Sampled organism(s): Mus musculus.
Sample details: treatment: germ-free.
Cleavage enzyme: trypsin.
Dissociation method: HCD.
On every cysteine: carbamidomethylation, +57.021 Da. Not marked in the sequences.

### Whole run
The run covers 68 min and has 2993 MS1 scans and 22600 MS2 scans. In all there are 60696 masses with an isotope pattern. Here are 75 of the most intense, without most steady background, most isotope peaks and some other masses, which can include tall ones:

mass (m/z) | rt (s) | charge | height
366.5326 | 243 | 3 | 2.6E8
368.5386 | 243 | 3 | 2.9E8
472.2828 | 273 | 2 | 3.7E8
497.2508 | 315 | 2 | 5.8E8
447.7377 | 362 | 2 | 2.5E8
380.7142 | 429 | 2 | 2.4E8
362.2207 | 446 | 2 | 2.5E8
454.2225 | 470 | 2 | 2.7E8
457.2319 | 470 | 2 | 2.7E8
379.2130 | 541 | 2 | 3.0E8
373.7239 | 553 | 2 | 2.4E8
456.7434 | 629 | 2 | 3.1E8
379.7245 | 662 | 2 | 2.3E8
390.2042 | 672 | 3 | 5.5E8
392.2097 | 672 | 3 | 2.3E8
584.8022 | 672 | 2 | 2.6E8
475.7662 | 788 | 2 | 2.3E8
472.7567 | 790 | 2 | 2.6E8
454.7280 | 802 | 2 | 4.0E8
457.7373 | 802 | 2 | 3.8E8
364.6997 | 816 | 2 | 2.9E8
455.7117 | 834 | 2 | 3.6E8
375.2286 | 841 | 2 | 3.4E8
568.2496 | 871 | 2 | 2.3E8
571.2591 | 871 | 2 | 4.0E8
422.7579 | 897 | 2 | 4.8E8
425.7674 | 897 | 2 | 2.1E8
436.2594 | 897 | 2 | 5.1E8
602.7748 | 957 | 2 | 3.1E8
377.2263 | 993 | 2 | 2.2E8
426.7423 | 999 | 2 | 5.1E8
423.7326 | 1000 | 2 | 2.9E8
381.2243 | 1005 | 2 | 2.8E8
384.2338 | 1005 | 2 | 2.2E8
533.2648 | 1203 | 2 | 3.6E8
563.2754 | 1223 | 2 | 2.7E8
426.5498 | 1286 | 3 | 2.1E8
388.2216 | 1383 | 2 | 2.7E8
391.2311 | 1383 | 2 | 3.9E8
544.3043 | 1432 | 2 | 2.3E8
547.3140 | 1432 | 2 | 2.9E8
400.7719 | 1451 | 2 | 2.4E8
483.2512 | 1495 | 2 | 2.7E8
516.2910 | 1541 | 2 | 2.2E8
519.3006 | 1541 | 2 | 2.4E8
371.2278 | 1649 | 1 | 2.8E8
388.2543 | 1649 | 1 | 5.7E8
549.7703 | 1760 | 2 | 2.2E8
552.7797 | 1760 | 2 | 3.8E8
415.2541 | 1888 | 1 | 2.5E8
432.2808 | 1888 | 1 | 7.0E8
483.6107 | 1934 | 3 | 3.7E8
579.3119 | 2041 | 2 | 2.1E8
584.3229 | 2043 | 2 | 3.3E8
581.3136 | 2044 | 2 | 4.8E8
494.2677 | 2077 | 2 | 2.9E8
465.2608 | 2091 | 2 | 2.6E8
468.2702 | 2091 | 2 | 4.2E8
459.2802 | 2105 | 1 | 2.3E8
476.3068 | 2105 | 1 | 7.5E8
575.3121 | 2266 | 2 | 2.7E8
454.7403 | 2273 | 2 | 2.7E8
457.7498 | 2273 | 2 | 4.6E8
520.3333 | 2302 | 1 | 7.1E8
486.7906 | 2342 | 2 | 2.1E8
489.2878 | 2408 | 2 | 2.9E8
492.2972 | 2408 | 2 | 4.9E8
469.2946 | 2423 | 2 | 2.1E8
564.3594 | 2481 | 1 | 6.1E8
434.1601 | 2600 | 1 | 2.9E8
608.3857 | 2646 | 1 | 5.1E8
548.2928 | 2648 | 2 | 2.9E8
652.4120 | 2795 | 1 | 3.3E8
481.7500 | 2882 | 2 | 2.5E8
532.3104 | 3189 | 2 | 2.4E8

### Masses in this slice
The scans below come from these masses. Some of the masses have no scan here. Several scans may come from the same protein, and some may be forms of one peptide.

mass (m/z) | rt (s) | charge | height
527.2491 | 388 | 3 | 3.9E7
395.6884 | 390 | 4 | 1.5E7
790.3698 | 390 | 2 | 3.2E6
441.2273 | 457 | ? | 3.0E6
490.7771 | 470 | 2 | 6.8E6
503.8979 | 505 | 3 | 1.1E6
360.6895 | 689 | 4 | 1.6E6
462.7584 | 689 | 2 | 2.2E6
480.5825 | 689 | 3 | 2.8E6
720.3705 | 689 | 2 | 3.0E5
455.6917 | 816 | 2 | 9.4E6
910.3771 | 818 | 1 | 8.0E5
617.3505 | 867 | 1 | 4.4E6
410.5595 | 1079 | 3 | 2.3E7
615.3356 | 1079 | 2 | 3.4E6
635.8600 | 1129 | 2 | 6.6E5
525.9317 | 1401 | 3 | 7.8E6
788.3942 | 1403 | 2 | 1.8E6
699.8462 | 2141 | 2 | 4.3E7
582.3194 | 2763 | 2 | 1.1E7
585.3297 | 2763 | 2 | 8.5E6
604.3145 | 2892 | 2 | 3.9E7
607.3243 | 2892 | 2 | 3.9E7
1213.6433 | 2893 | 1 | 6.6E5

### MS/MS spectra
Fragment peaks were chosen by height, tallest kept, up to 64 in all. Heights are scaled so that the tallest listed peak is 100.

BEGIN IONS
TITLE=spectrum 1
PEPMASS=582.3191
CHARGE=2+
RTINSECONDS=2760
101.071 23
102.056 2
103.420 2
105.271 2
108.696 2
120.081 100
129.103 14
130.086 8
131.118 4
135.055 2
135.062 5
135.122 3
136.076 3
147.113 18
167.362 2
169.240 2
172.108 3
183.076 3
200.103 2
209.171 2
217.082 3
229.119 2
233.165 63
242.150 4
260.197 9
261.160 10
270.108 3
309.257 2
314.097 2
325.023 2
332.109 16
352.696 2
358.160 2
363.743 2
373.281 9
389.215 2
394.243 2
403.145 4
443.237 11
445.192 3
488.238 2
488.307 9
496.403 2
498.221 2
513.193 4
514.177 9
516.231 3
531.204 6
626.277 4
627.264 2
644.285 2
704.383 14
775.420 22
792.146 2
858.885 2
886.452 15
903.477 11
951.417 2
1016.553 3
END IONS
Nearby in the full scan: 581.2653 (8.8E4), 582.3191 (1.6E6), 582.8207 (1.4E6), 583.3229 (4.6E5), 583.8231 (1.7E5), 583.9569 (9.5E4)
Interpreted peaks: 147.113 y1; 260.197 y2; 373.281 y3; 488.307 y4; 704.383 y6; 352.696 y6^2+; 775.420 y7; 903.477 y8; 1016.553 y9; 261.160 b2; 389.215 b3; 129.103 y1-18; 130.086 y1-17; 886.452 y8-17; 233.165 a2; 172.108 internal QA-28; 200.103 internal QA; 217.082 internal SE; 229.119 internal DL; 242.150 internal LQ; 314.097 internal SED-18; 332.109 internal SED; 358.160 internal EDL; 403.145 internal ASED; 445.192 internal SEDL; 101.071 imm(Q); 102.056 imm(E); 120.081 imm(F)
Best hit: FLQASEDLLK [very strong]
Source protein: Nucleoside diphosphate kinase (Nme1nme2, E9PZF0)

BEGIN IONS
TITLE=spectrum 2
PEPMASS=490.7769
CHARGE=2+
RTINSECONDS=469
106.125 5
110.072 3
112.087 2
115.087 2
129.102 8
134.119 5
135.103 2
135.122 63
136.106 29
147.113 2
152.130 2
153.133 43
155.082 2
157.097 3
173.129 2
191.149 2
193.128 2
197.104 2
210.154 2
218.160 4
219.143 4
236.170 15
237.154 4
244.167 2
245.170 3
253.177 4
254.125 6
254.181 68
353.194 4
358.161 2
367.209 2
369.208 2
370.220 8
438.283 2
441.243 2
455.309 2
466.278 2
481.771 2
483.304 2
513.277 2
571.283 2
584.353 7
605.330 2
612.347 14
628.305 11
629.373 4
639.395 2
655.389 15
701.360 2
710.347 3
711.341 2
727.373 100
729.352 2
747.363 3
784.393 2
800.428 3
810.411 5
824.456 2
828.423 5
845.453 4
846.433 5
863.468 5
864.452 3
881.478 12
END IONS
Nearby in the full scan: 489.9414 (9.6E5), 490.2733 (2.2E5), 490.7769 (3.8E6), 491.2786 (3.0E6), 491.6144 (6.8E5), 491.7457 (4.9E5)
Interpreted peaks: 153.133 y1; 254.181 y2; 846.433 y7; 513.277 b4; 628.305 b5; 727.373 b6; 828.423 b7; 135.122 y1-18; 136.106 y1-17; 236.170 y2-18; 237.154 y2-17; 710.347 b6-17; 810.411 b7-18; 800.428 a7; 481.771 prec-18^2+
Best hit: K(+6)NTYDVTK(+6) [strong]; else K(+6)TNYDVTK(+6) [very weak]
Source protein: A-kinase anchor protein 6 (Akap6, Q2VEB4)

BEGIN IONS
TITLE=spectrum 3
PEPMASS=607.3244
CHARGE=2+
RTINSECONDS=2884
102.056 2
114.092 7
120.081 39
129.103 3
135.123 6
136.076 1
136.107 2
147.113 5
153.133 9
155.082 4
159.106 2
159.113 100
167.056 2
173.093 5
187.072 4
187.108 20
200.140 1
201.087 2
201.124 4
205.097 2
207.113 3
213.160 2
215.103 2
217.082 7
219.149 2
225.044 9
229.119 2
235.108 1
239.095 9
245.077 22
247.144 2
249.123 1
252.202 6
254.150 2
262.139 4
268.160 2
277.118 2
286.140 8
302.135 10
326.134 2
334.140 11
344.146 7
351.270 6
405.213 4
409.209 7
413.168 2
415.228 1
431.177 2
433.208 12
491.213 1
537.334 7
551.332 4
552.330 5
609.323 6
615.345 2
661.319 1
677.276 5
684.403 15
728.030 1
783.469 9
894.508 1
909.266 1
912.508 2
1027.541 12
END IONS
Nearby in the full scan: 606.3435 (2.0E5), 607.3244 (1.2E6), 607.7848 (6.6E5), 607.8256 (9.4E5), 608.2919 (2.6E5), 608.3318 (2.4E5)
Interpreted peaks: 153.133 y1; 252.202 y2; 351.270 y3; 537.334 y5; 684.403 y6; 783.469 y7; 912.508 y8; 1027.541 y9; 187.108 b2; 302.135 b3; 431.177 b4; 135.123 y1-18; 136.107 y1-17; 894.508 y8-18; 413.168 b4-18; 159.113 a2; 187.072 internal GE; 201.124 internal EV-28; 205.097 internal FG; 215.103 internal VD; 217.082 internal DE-28; 219.149 internal VF-28; 229.119 internal EV; 245.077 internal DE; 247.144 internal VF; 286.140 internal GEV; 326.134 internal VDE-18; 334.140 internal FGE; 344.146 internal VDE; 433.208 internal EVFG; 491.213 internal DEVF; 102.056 imm(E); 120.081 imm(F)
Best hit: SVDEVFGEVVK(+6) [very strong]
Source protein: UMP-CMP kinase (Cmpk1, Q9DBP5)

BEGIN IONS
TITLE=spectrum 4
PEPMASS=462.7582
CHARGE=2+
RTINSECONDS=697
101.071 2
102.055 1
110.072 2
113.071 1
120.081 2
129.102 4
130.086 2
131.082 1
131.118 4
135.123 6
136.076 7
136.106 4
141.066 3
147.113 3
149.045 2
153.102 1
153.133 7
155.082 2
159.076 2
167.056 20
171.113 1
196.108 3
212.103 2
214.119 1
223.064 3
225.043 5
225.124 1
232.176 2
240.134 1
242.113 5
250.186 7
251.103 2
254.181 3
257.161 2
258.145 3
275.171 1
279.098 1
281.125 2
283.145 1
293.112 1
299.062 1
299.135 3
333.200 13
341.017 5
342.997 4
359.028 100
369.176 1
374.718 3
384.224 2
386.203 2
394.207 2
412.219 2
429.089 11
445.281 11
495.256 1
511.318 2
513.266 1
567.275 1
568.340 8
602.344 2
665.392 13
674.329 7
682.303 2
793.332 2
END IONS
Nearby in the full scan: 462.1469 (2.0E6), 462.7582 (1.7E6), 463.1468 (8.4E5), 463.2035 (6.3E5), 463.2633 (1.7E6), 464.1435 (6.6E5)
Interpreted peaks: 153.133 y1; 254.181 y2; 568.340 y5; 135.123 y1-18; 136.106 y1-17; 101.071 a2
Best hit: AGDLNSITK(+6) [weak]
Source protein: A-kinase anchor protein 6 (Akap6, Q2VEB4), if the peptide is right

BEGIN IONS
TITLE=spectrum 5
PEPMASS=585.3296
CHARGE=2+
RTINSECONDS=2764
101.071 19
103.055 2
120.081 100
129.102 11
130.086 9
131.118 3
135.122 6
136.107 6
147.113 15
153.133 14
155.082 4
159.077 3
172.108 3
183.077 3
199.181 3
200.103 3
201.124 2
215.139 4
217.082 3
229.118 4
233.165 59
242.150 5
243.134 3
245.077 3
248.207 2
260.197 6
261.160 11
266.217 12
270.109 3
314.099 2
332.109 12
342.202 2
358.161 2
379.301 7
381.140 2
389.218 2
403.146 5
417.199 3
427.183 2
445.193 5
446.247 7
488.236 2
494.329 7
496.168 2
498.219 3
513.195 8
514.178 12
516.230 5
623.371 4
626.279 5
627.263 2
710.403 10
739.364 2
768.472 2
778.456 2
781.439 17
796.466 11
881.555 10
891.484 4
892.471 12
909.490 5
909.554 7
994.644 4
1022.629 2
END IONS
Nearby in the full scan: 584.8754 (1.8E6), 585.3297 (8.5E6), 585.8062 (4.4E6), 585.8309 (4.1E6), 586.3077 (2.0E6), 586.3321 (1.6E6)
Against scan 1, this peptide measures about 6.02 Da heavier. The peaks in common include scan 1's b2 and b3. Moved by the same mass: scan 1's y1 to 153.133, y2 to 266.217, y3 to 379.301, y4 to 494.329, y6 to 710.403.
Interpreted peaks: 153.133 y1; 266.217 y2; 379.301 y3; 494.329 y4; 623.371 y5; 710.403 y6; 781.439 y7; 261.160 b2; 389.218 b3; 135.122 y1-18; 136.107 y1-17; 248.207 y2-18; 891.484 y8-18; 892.471 y8-17; 446.247 y8-18^2+; 233.165 a2; 159.077 internal AS; 172.108 internal QA-28; 200.103 internal QA; 201.124 internal DL-28; 217.082 internal SE; 229.118 internal DL; 242.150 internal LQ; 245.077 internal ED; 314.099 internal SED-18; 332.109 internal SED; 342.202 internal DLL; 358.161 internal EDL; 403.146 internal ASED; 445.193 internal SEDL; 101.071 imm(Q); 120.081 imm(F)
Best hit: FLQASEDLLK(+6) [very strong]
Source protein: Nucleoside diphosphate kinase (Nme1nme2, E9PZF0)

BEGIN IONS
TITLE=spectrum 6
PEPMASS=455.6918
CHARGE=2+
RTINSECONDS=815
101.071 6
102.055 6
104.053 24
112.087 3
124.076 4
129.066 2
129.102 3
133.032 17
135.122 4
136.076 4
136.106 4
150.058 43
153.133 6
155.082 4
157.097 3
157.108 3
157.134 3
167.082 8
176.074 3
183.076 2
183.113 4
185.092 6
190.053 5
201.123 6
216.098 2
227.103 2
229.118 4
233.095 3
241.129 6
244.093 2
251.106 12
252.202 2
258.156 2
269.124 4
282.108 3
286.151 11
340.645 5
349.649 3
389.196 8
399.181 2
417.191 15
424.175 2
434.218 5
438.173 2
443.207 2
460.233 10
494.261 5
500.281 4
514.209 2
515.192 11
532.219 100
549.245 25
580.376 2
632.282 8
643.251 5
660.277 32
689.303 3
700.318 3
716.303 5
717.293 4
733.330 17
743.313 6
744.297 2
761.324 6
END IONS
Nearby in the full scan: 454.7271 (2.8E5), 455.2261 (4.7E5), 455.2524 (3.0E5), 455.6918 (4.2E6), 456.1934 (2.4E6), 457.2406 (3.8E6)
Interpreted peaks: 150.058 y1; 251.106 y2; 286.151 b2; 417.191 b3; 532.219 b4; 660.277 b5; 761.324 b6; 233.095 y2-18; 269.124 b2-17; 399.181 b3-18; 514.209 b4-18; 515.192 b4-17; 643.251 b5-17; 743.313 b6-18; 744.297 b6-17; 258.156 a2; 389.196 a3; 632.282 a5; 733.330 a6; 216.098 internal DQ-28; 244.093 internal DQ; 101.071 imm(Q); 102.055 imm(E); 104.053 imm(M); 112.087 imm(R-17)
Best hit: REMDQTM [very strong]
Source protein: UMP-CMP kinase (Cmpk1, Q9DBP5)

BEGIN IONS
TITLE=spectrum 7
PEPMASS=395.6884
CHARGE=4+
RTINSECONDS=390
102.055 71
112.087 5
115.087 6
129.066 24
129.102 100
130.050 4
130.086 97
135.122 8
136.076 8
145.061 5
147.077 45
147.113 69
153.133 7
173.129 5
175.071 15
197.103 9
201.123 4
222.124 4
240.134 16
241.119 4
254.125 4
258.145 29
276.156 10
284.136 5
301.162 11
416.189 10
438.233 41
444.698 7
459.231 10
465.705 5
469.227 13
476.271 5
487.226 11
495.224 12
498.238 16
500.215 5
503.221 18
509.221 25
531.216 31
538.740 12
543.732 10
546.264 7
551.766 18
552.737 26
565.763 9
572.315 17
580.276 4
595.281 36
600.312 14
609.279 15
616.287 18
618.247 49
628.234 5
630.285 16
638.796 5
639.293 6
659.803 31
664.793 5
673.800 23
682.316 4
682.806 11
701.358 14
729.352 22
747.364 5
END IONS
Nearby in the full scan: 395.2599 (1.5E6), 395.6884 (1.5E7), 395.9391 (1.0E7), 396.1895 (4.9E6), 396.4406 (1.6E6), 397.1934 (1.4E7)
Interpreted peaks: 147.113 y1; 276.156 y2; 476.271 y4; 438.233 y7^2+; 469.227 y12^3+; 498.238 y13^3+; 175.071 b2; 552.737 b10^2+; 129.102 y1-18; 130.086 y1-17; 258.145 y2-18; 543.732 b10-18^2+; 147.077 a2; 301.162 internal SGR; 416.189 internal GRSD; 487.226 internal NRES; 102.055 imm(E); 112.087 imm(R-17)
Best hit: SSGRSDDNRESLEK [strong]
Source protein: UMP-CMP kinase (Cmpk1, Q9DBP5)

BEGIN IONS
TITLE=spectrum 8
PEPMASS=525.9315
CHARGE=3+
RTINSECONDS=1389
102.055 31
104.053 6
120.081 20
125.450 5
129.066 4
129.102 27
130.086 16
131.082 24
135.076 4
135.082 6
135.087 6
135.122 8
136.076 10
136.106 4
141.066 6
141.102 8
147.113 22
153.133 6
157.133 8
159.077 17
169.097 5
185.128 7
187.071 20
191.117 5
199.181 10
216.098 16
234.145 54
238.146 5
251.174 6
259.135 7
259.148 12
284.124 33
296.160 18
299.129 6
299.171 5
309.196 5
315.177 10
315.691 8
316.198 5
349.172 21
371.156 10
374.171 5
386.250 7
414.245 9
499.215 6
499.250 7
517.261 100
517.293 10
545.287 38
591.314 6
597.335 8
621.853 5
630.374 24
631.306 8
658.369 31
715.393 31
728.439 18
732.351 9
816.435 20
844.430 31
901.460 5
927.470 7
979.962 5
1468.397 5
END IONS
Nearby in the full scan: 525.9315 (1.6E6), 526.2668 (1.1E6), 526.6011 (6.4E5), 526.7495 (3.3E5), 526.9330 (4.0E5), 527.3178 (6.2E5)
Interpreted peaks: 147.113 y1; 234.145 y2; 349.172 y3; 517.261 y5; 259.135 y5^2+; 631.306 y6; 732.351 y7; 159.077 b2; 315.177 b3; 414.245 b4; 545.287 b5; 658.369 b6; 715.393 b7; 844.430 b8; 129.102 y1-18; 130.086 y1-17; 499.250 y5-18; 141.066 b2-18; 927.470 b9-18; 131.082 a2; 386.250 a4; 517.293 a5; 630.374 a6; 816.435 a8; 141.102 internal PA-28; 169.097 internal PA; 187.071 internal GE; 216.098 internal TN; 284.124 internal PAD; 371.156 internal PADS; 102.055 imm(E); 104.053 imm(M)
Best hit: TGRVMLGETNPADSK [very strong]
Source protein: Nucleoside diphosphate kinase (Nme1nme2, E9PZF0) (or a close relative)

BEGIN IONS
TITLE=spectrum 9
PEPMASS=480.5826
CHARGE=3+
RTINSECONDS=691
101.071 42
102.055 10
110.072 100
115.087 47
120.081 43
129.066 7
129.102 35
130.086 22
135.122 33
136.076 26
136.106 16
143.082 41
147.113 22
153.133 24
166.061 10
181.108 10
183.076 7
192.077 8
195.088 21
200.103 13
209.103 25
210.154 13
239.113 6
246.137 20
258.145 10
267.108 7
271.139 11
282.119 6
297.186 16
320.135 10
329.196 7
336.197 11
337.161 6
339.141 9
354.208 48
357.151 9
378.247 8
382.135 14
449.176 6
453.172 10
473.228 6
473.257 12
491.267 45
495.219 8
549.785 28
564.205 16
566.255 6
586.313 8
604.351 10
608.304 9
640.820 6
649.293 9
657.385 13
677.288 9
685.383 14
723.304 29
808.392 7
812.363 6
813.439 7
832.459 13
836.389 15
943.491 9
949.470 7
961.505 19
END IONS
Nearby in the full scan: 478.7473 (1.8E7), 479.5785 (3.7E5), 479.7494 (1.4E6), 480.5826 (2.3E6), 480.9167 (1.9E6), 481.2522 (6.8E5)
Interpreted peaks: 153.133 y1; 210.154 y2; 297.186 y3; 354.208 y4; 491.267 y5; 246.137 y5^2+; 604.351 y6; 832.459 y8; 961.505 y9; 549.785 y10^2+; 143.082 b2; 271.139 b3; 723.304 b7; 836.389 b8; 949.470 b9; 135.122 y1-18; 136.106 y1-17; 336.197 y4-18; 473.257 y5-18; 943.491 y9-18; 640.820 y12-17^2+; 115.087 a2; 808.392 a8; 181.108 internal AH-28; 195.088 internal HG; 200.103 internal AQ; 209.103 internal AH; 239.113 internal HE-28; 267.108 internal HE; 282.119 internal HGS; 337.161 internal QAH; 339.141 internal HGSG; 382.135 internal HED; 453.172 internal AHED; 495.219 internal HEDI; 101.071 imm(Q); 102.055 imm(E); 110.072 imm(H)
Best hit: AAQAHEDIIHGSGK(+6) [very strong]
Source protein: Quinone oxidoreductase (Cryz, P47199)

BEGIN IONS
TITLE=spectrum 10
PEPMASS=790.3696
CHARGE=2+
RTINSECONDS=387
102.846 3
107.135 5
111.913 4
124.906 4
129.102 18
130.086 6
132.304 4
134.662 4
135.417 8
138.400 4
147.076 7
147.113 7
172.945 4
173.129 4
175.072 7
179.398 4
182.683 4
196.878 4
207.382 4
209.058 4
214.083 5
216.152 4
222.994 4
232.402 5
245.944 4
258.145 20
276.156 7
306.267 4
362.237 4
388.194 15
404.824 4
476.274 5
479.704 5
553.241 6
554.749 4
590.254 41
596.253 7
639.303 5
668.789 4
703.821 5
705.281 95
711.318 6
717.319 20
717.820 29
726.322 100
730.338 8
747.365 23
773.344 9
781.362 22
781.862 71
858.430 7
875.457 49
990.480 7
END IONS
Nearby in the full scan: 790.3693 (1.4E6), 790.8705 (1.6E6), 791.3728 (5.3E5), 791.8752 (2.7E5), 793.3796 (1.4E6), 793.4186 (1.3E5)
The same neutral mass as scan 7, in a different charge state and at about the same time. Shared peaks include that scan's b2, y1, y2 and y4.
Interpreted peaks: 147.113 y1; 276.156 y2; 476.274 y4; 875.457 y7; 990.480 y8; 175.072 b2; 388.194 b4; 590.254 b6; 705.281 b7; 596.253 b11^2+; 717.319 b13^2+; 129.102 y1-18; 130.086 y1-17; 258.145 y2-18; 858.430 y7-17; 214.083 b3-18; 479.704 b9-17^2+; 147.076 a2; 781.362 prec-18^2+; 781.862 prec-17^2+; 717.820 b13^2+ isotope
Best hit: SSGRSDDNRESLEK [very strong]
Source protein: UMP-CMP kinase (Cmpk1, Q9DBP5)

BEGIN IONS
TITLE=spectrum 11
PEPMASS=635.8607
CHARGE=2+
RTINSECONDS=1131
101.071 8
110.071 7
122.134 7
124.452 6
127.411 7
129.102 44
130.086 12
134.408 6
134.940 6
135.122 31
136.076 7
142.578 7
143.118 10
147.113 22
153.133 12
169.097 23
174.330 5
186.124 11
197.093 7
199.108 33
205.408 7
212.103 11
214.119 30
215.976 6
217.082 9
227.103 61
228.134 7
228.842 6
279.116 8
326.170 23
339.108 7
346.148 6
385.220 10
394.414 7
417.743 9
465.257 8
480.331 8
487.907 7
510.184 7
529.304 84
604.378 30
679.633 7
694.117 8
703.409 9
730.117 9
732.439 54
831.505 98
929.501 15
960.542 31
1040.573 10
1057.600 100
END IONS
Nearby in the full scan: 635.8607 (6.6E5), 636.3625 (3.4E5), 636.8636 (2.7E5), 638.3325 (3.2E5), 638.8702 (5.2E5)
Interpreted peaks: 147.113 y1; 604.378 y5; 732.439 y6; 831.505 y7; 960.542 y8; 1057.600 y9; 529.304 y9^2+; 214.119 b2; 129.102 y1-18; 130.086 y1-17; 1040.573 y9-17; 197.093 b2-17; 186.124 a2; 199.108 internal PE-28; 212.103 internal NP; 227.103 internal PE; 228.134 internal VQ; 326.170 internal PEV; 101.071 imm(Q)
Best hit: VNPEVQSTLRK [very strong]
Source protein: Caspase-14 (Casp14, O89094), a common contaminant

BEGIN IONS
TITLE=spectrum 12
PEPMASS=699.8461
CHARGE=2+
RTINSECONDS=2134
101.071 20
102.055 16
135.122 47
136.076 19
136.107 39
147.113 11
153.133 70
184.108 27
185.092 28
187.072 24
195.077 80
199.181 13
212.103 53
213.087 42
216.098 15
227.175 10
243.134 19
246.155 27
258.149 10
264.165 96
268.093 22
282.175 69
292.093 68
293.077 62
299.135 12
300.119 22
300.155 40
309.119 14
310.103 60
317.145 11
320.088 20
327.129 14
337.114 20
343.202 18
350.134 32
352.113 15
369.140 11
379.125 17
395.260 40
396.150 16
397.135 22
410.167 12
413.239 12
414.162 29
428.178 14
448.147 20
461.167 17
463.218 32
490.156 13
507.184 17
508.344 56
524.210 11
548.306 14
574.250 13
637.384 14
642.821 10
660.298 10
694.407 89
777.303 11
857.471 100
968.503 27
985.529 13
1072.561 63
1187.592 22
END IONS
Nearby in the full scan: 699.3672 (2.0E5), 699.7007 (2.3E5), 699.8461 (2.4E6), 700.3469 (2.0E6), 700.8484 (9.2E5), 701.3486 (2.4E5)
Interpreted peaks: 153.133 y1; 282.175 y2; 395.260 y3; 508.344 y4; 637.384 y5; 694.407 y6; 857.471 y7; 985.529 y8; 1072.561 y9; 1187.592 y10; 642.821 y11^2+; 212.103 b2; 327.129 b3; 414.162 b4; 135.122 y1-18; 136.107 y1-17; 264.165 y2-18; 968.503 y8-17; 195.077 b2-17; 309.119 b3-18; 310.103 b3-17; 396.150 b4-18; 397.135 b4-17; 524.210 b5-18; 184.108 a2; 299.135 a3; 185.092 internal PD-28; 187.072 internal GE; 199.181 internal LI-28; 213.087 internal PD; 216.098 internal SQ; 227.175 internal LI; 243.134 internal EL; 300.119 internal PDS; 300.155 internal GEL; 350.134 internal YGE; 413.239 internal GELI; 428.178 internal PDSQ; 463.218 internal YGEL; 101.071 imm(Q); 102.055 imm(E); 136.076 imm(Y)
Best hit: NPDSQYGELIEK(+6) [very strong]
Source protein: UMP-CMP kinase (Cmpk1, Q9DBP5)

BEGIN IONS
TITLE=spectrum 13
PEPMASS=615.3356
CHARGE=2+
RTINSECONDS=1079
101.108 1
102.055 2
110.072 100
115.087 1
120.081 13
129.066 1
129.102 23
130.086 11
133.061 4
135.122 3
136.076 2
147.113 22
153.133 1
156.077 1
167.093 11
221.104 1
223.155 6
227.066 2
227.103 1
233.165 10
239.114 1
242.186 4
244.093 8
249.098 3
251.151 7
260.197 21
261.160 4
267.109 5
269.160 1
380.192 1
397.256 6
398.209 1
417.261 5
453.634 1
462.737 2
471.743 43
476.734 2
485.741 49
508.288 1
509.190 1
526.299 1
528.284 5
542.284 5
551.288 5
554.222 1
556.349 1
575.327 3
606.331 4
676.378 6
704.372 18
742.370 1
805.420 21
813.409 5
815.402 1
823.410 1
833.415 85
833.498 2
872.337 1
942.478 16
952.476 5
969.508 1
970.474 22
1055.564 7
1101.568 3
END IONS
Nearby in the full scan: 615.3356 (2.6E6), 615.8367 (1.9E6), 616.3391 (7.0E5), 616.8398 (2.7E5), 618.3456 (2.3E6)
Interpreted peaks: 147.113 y1; 260.197 y2; 397.256 y3; 526.299 y4; 742.370 y6; 813.409 y7; 969.508 y8; 261.160 b2; 417.261 b3; 575.327 b5; 704.372 b6; 833.415 b7; 970.474 b8; 485.741 b8^2+; 542.284 b9^2+; 129.102 y1-18; 130.086 y1-17; 242.186 y2-18; 508.288 y4-18; 815.402 b7-18; 476.734 b8-18^2+; 233.165 a2; 676.378 a6; 805.420 a7; 942.478 a8; 606.331 prec-18^2+; 223.155 internal HL-28; 239.114 internal EH-28; 249.098 internal EH-18; 251.151 internal HL; 267.109 internal EH; 380.192 internal EHL; 101.108 imm(K); 102.055 imm(E); 110.072 imm(H); 120.081 imm(F)
Best hit: FLRASEEHLK [very strong]
Source protein: Nucleoside diphosphate kinase (Nme1nme2, E9PZF0)

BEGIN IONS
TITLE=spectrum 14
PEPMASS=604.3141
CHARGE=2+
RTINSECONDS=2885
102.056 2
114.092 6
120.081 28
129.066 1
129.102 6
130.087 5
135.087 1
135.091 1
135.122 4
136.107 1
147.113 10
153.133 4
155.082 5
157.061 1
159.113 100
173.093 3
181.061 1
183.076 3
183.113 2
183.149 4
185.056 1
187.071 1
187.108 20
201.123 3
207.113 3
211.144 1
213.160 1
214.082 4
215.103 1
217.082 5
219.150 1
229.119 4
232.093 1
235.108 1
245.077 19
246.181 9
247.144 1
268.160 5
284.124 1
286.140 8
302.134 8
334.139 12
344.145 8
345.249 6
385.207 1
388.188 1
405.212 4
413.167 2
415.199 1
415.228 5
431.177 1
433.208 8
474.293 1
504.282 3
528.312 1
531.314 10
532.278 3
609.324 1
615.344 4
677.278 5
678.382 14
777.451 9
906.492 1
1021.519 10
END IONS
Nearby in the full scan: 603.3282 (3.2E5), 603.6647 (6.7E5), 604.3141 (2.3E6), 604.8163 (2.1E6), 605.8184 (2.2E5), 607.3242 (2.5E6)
Against scan 3, the neutral mass is about 6.02 Da lighter. Recurring here: scan 3's b2, b3 and b4. Moved by the same mass: scan 3's y1 to 147.113, y2 to 246.181, y3 to 345.249, y5 to 531.314, y6 to 678.382.
Interpreted peaks: 147.113 y1; 246.181 y2; 345.249 y3; 474.293 y4; 531.314 y5; 678.382 y6; 777.451 y7; 906.492 y8; 1021.519 y9; 187.108 b2; 302.134 b3; 431.177 b4; 129.102 y1-18; 130.087 y1-17; 284.124 b3-18; 413.167 b4-18; 159.113 a2; 187.071 internal GE; 201.123 internal EV-28; 215.103 internal VD; 217.082 internal DE-28; 219.150 internal VF-28; 229.119 internal EV; 245.077 internal DE; 247.144 internal VF; 286.140 internal GEV; 334.139 internal FGE; 344.145 internal VDE; 385.207 internal GEVV; 433.208 internal EVFG; 102.056 imm(E); 120.081 imm(F)
Best hit: SVDEVFGEVVK [very strong]
Source protein: UMP-CMP kinase (Cmpk1, Q9DBP5)

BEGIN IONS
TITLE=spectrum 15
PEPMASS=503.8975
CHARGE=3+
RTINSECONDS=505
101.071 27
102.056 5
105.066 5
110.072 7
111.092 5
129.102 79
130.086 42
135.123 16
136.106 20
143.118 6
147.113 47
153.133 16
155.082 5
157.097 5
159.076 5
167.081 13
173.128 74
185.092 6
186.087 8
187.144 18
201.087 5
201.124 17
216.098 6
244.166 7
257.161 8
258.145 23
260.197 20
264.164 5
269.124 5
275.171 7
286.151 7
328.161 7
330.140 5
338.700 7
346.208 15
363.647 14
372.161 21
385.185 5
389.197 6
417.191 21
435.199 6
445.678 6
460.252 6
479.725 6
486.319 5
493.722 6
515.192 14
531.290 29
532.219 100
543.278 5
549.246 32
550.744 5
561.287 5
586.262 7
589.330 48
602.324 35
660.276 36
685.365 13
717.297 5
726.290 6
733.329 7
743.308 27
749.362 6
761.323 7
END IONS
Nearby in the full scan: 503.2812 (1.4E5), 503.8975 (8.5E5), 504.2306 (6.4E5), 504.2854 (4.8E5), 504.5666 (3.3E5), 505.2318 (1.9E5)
Relative to scan 6, the neutral mass is about 599.30 Da heavier. The peaks in common include that scan's b2, b3, b4, b5 and b6. Moved by the same mass: that scan's y1 to 749.362 (y7 here).
Interpreted peaks: 147.113 y1; 275.171 y2; 346.208 y3; 460.252 y4; 531.290 y5; 602.324 y6; 749.362 y7; 286.151 b2; 417.191 b3; 532.219 b4; 660.276 b5; 761.323 b6; 129.102 y1-18; 130.086 y1-17; 257.161 y2-18; 258.145 y2-17; 685.365 y7-64; 269.124 b2-17; 515.192 b4-17; 743.308 b6-18; 372.161 b6-18^2+; 445.678 b7-18^2+; 389.197 a3; 733.329 a6; 186.087 internal AN; 328.161 internal AANA; 385.185 internal ANAQ; 101.071 imm(Q); 102.056 imm(E)
Best hit: REMDQTM(ox)AANAQK [very strong]
Source protein: UMP-CMP kinase (Cmpk1, Q9DBP5)

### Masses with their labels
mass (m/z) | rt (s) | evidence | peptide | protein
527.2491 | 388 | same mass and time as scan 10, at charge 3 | SSGRSDDNRESLEK | Cmpk1
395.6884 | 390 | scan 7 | SSGRSDDNRESLEK | Cmpk1
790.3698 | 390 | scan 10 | SSGRSDDNRESLEK | Cmpk1
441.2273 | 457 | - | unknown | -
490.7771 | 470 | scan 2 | K(+6)NTYDVTK(+6) | Akap6
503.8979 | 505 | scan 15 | REMDQTM(ox)AANAQK | Cmpk1
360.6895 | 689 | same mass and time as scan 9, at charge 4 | AAQAHEDIIHGSGK(+6) | Cryz
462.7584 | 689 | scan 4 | AGDLNSITK(+6) (uncertain) | Akap6, if the peptide is right
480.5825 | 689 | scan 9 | AAQAHEDIIHGSGK(+6) | Cryz
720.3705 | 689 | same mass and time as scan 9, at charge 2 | AAQAHEDIIHGSGK(+6) | Cryz
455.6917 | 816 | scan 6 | REMDQTM | Cmpk1
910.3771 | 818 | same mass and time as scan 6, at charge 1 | REMDQTM | Cmpk1
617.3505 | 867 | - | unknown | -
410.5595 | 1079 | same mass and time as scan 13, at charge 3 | FLRASEEHLK | Nme1nme2
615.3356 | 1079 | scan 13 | FLRASEEHLK | Nme1nme2
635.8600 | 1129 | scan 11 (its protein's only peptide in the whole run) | VNPEVQSTLRK | Casp14, a contaminant (rests on one peptide)
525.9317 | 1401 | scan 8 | TGRVMLGETNPADSK | Nme1nme2 (or a close relative)
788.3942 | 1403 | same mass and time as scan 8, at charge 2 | TGRVMLGETNPADSK | Nme1nme2 (or a close relative)
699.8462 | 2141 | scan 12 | NPDSQYGELIEK(+6) | Cmpk1
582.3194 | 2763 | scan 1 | FLQASEDLLK | Nme1nme2
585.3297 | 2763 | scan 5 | FLQASEDLLK(+6) | Nme1nme2
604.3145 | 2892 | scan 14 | SVDEVFGEVVK | Cmpk1
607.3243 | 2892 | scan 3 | SVDEVFGEVVK(+6) | Cmpk1
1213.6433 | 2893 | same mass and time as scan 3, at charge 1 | SVDEVFGEVVK(+6) | Cmpk1

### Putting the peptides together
- Scans 1, 5, 8 and 13: 3 peptides of Nucleoside diphosphate kinase (Nme1nme2, E9PZF0). These scans cover residues 40-49, 86-100 and 155-164 of its 267 residues. 1 of the peptides could also come from a close relative.
- Scans 3, 6, 7, 10, 12, 14 and 15: 5 peptides of UMP-CMP kinase (Cmpk1, Q9DBP5). These scans cover residues 44-55, 74-86, 137-150 and 180-190 of its 196 residues.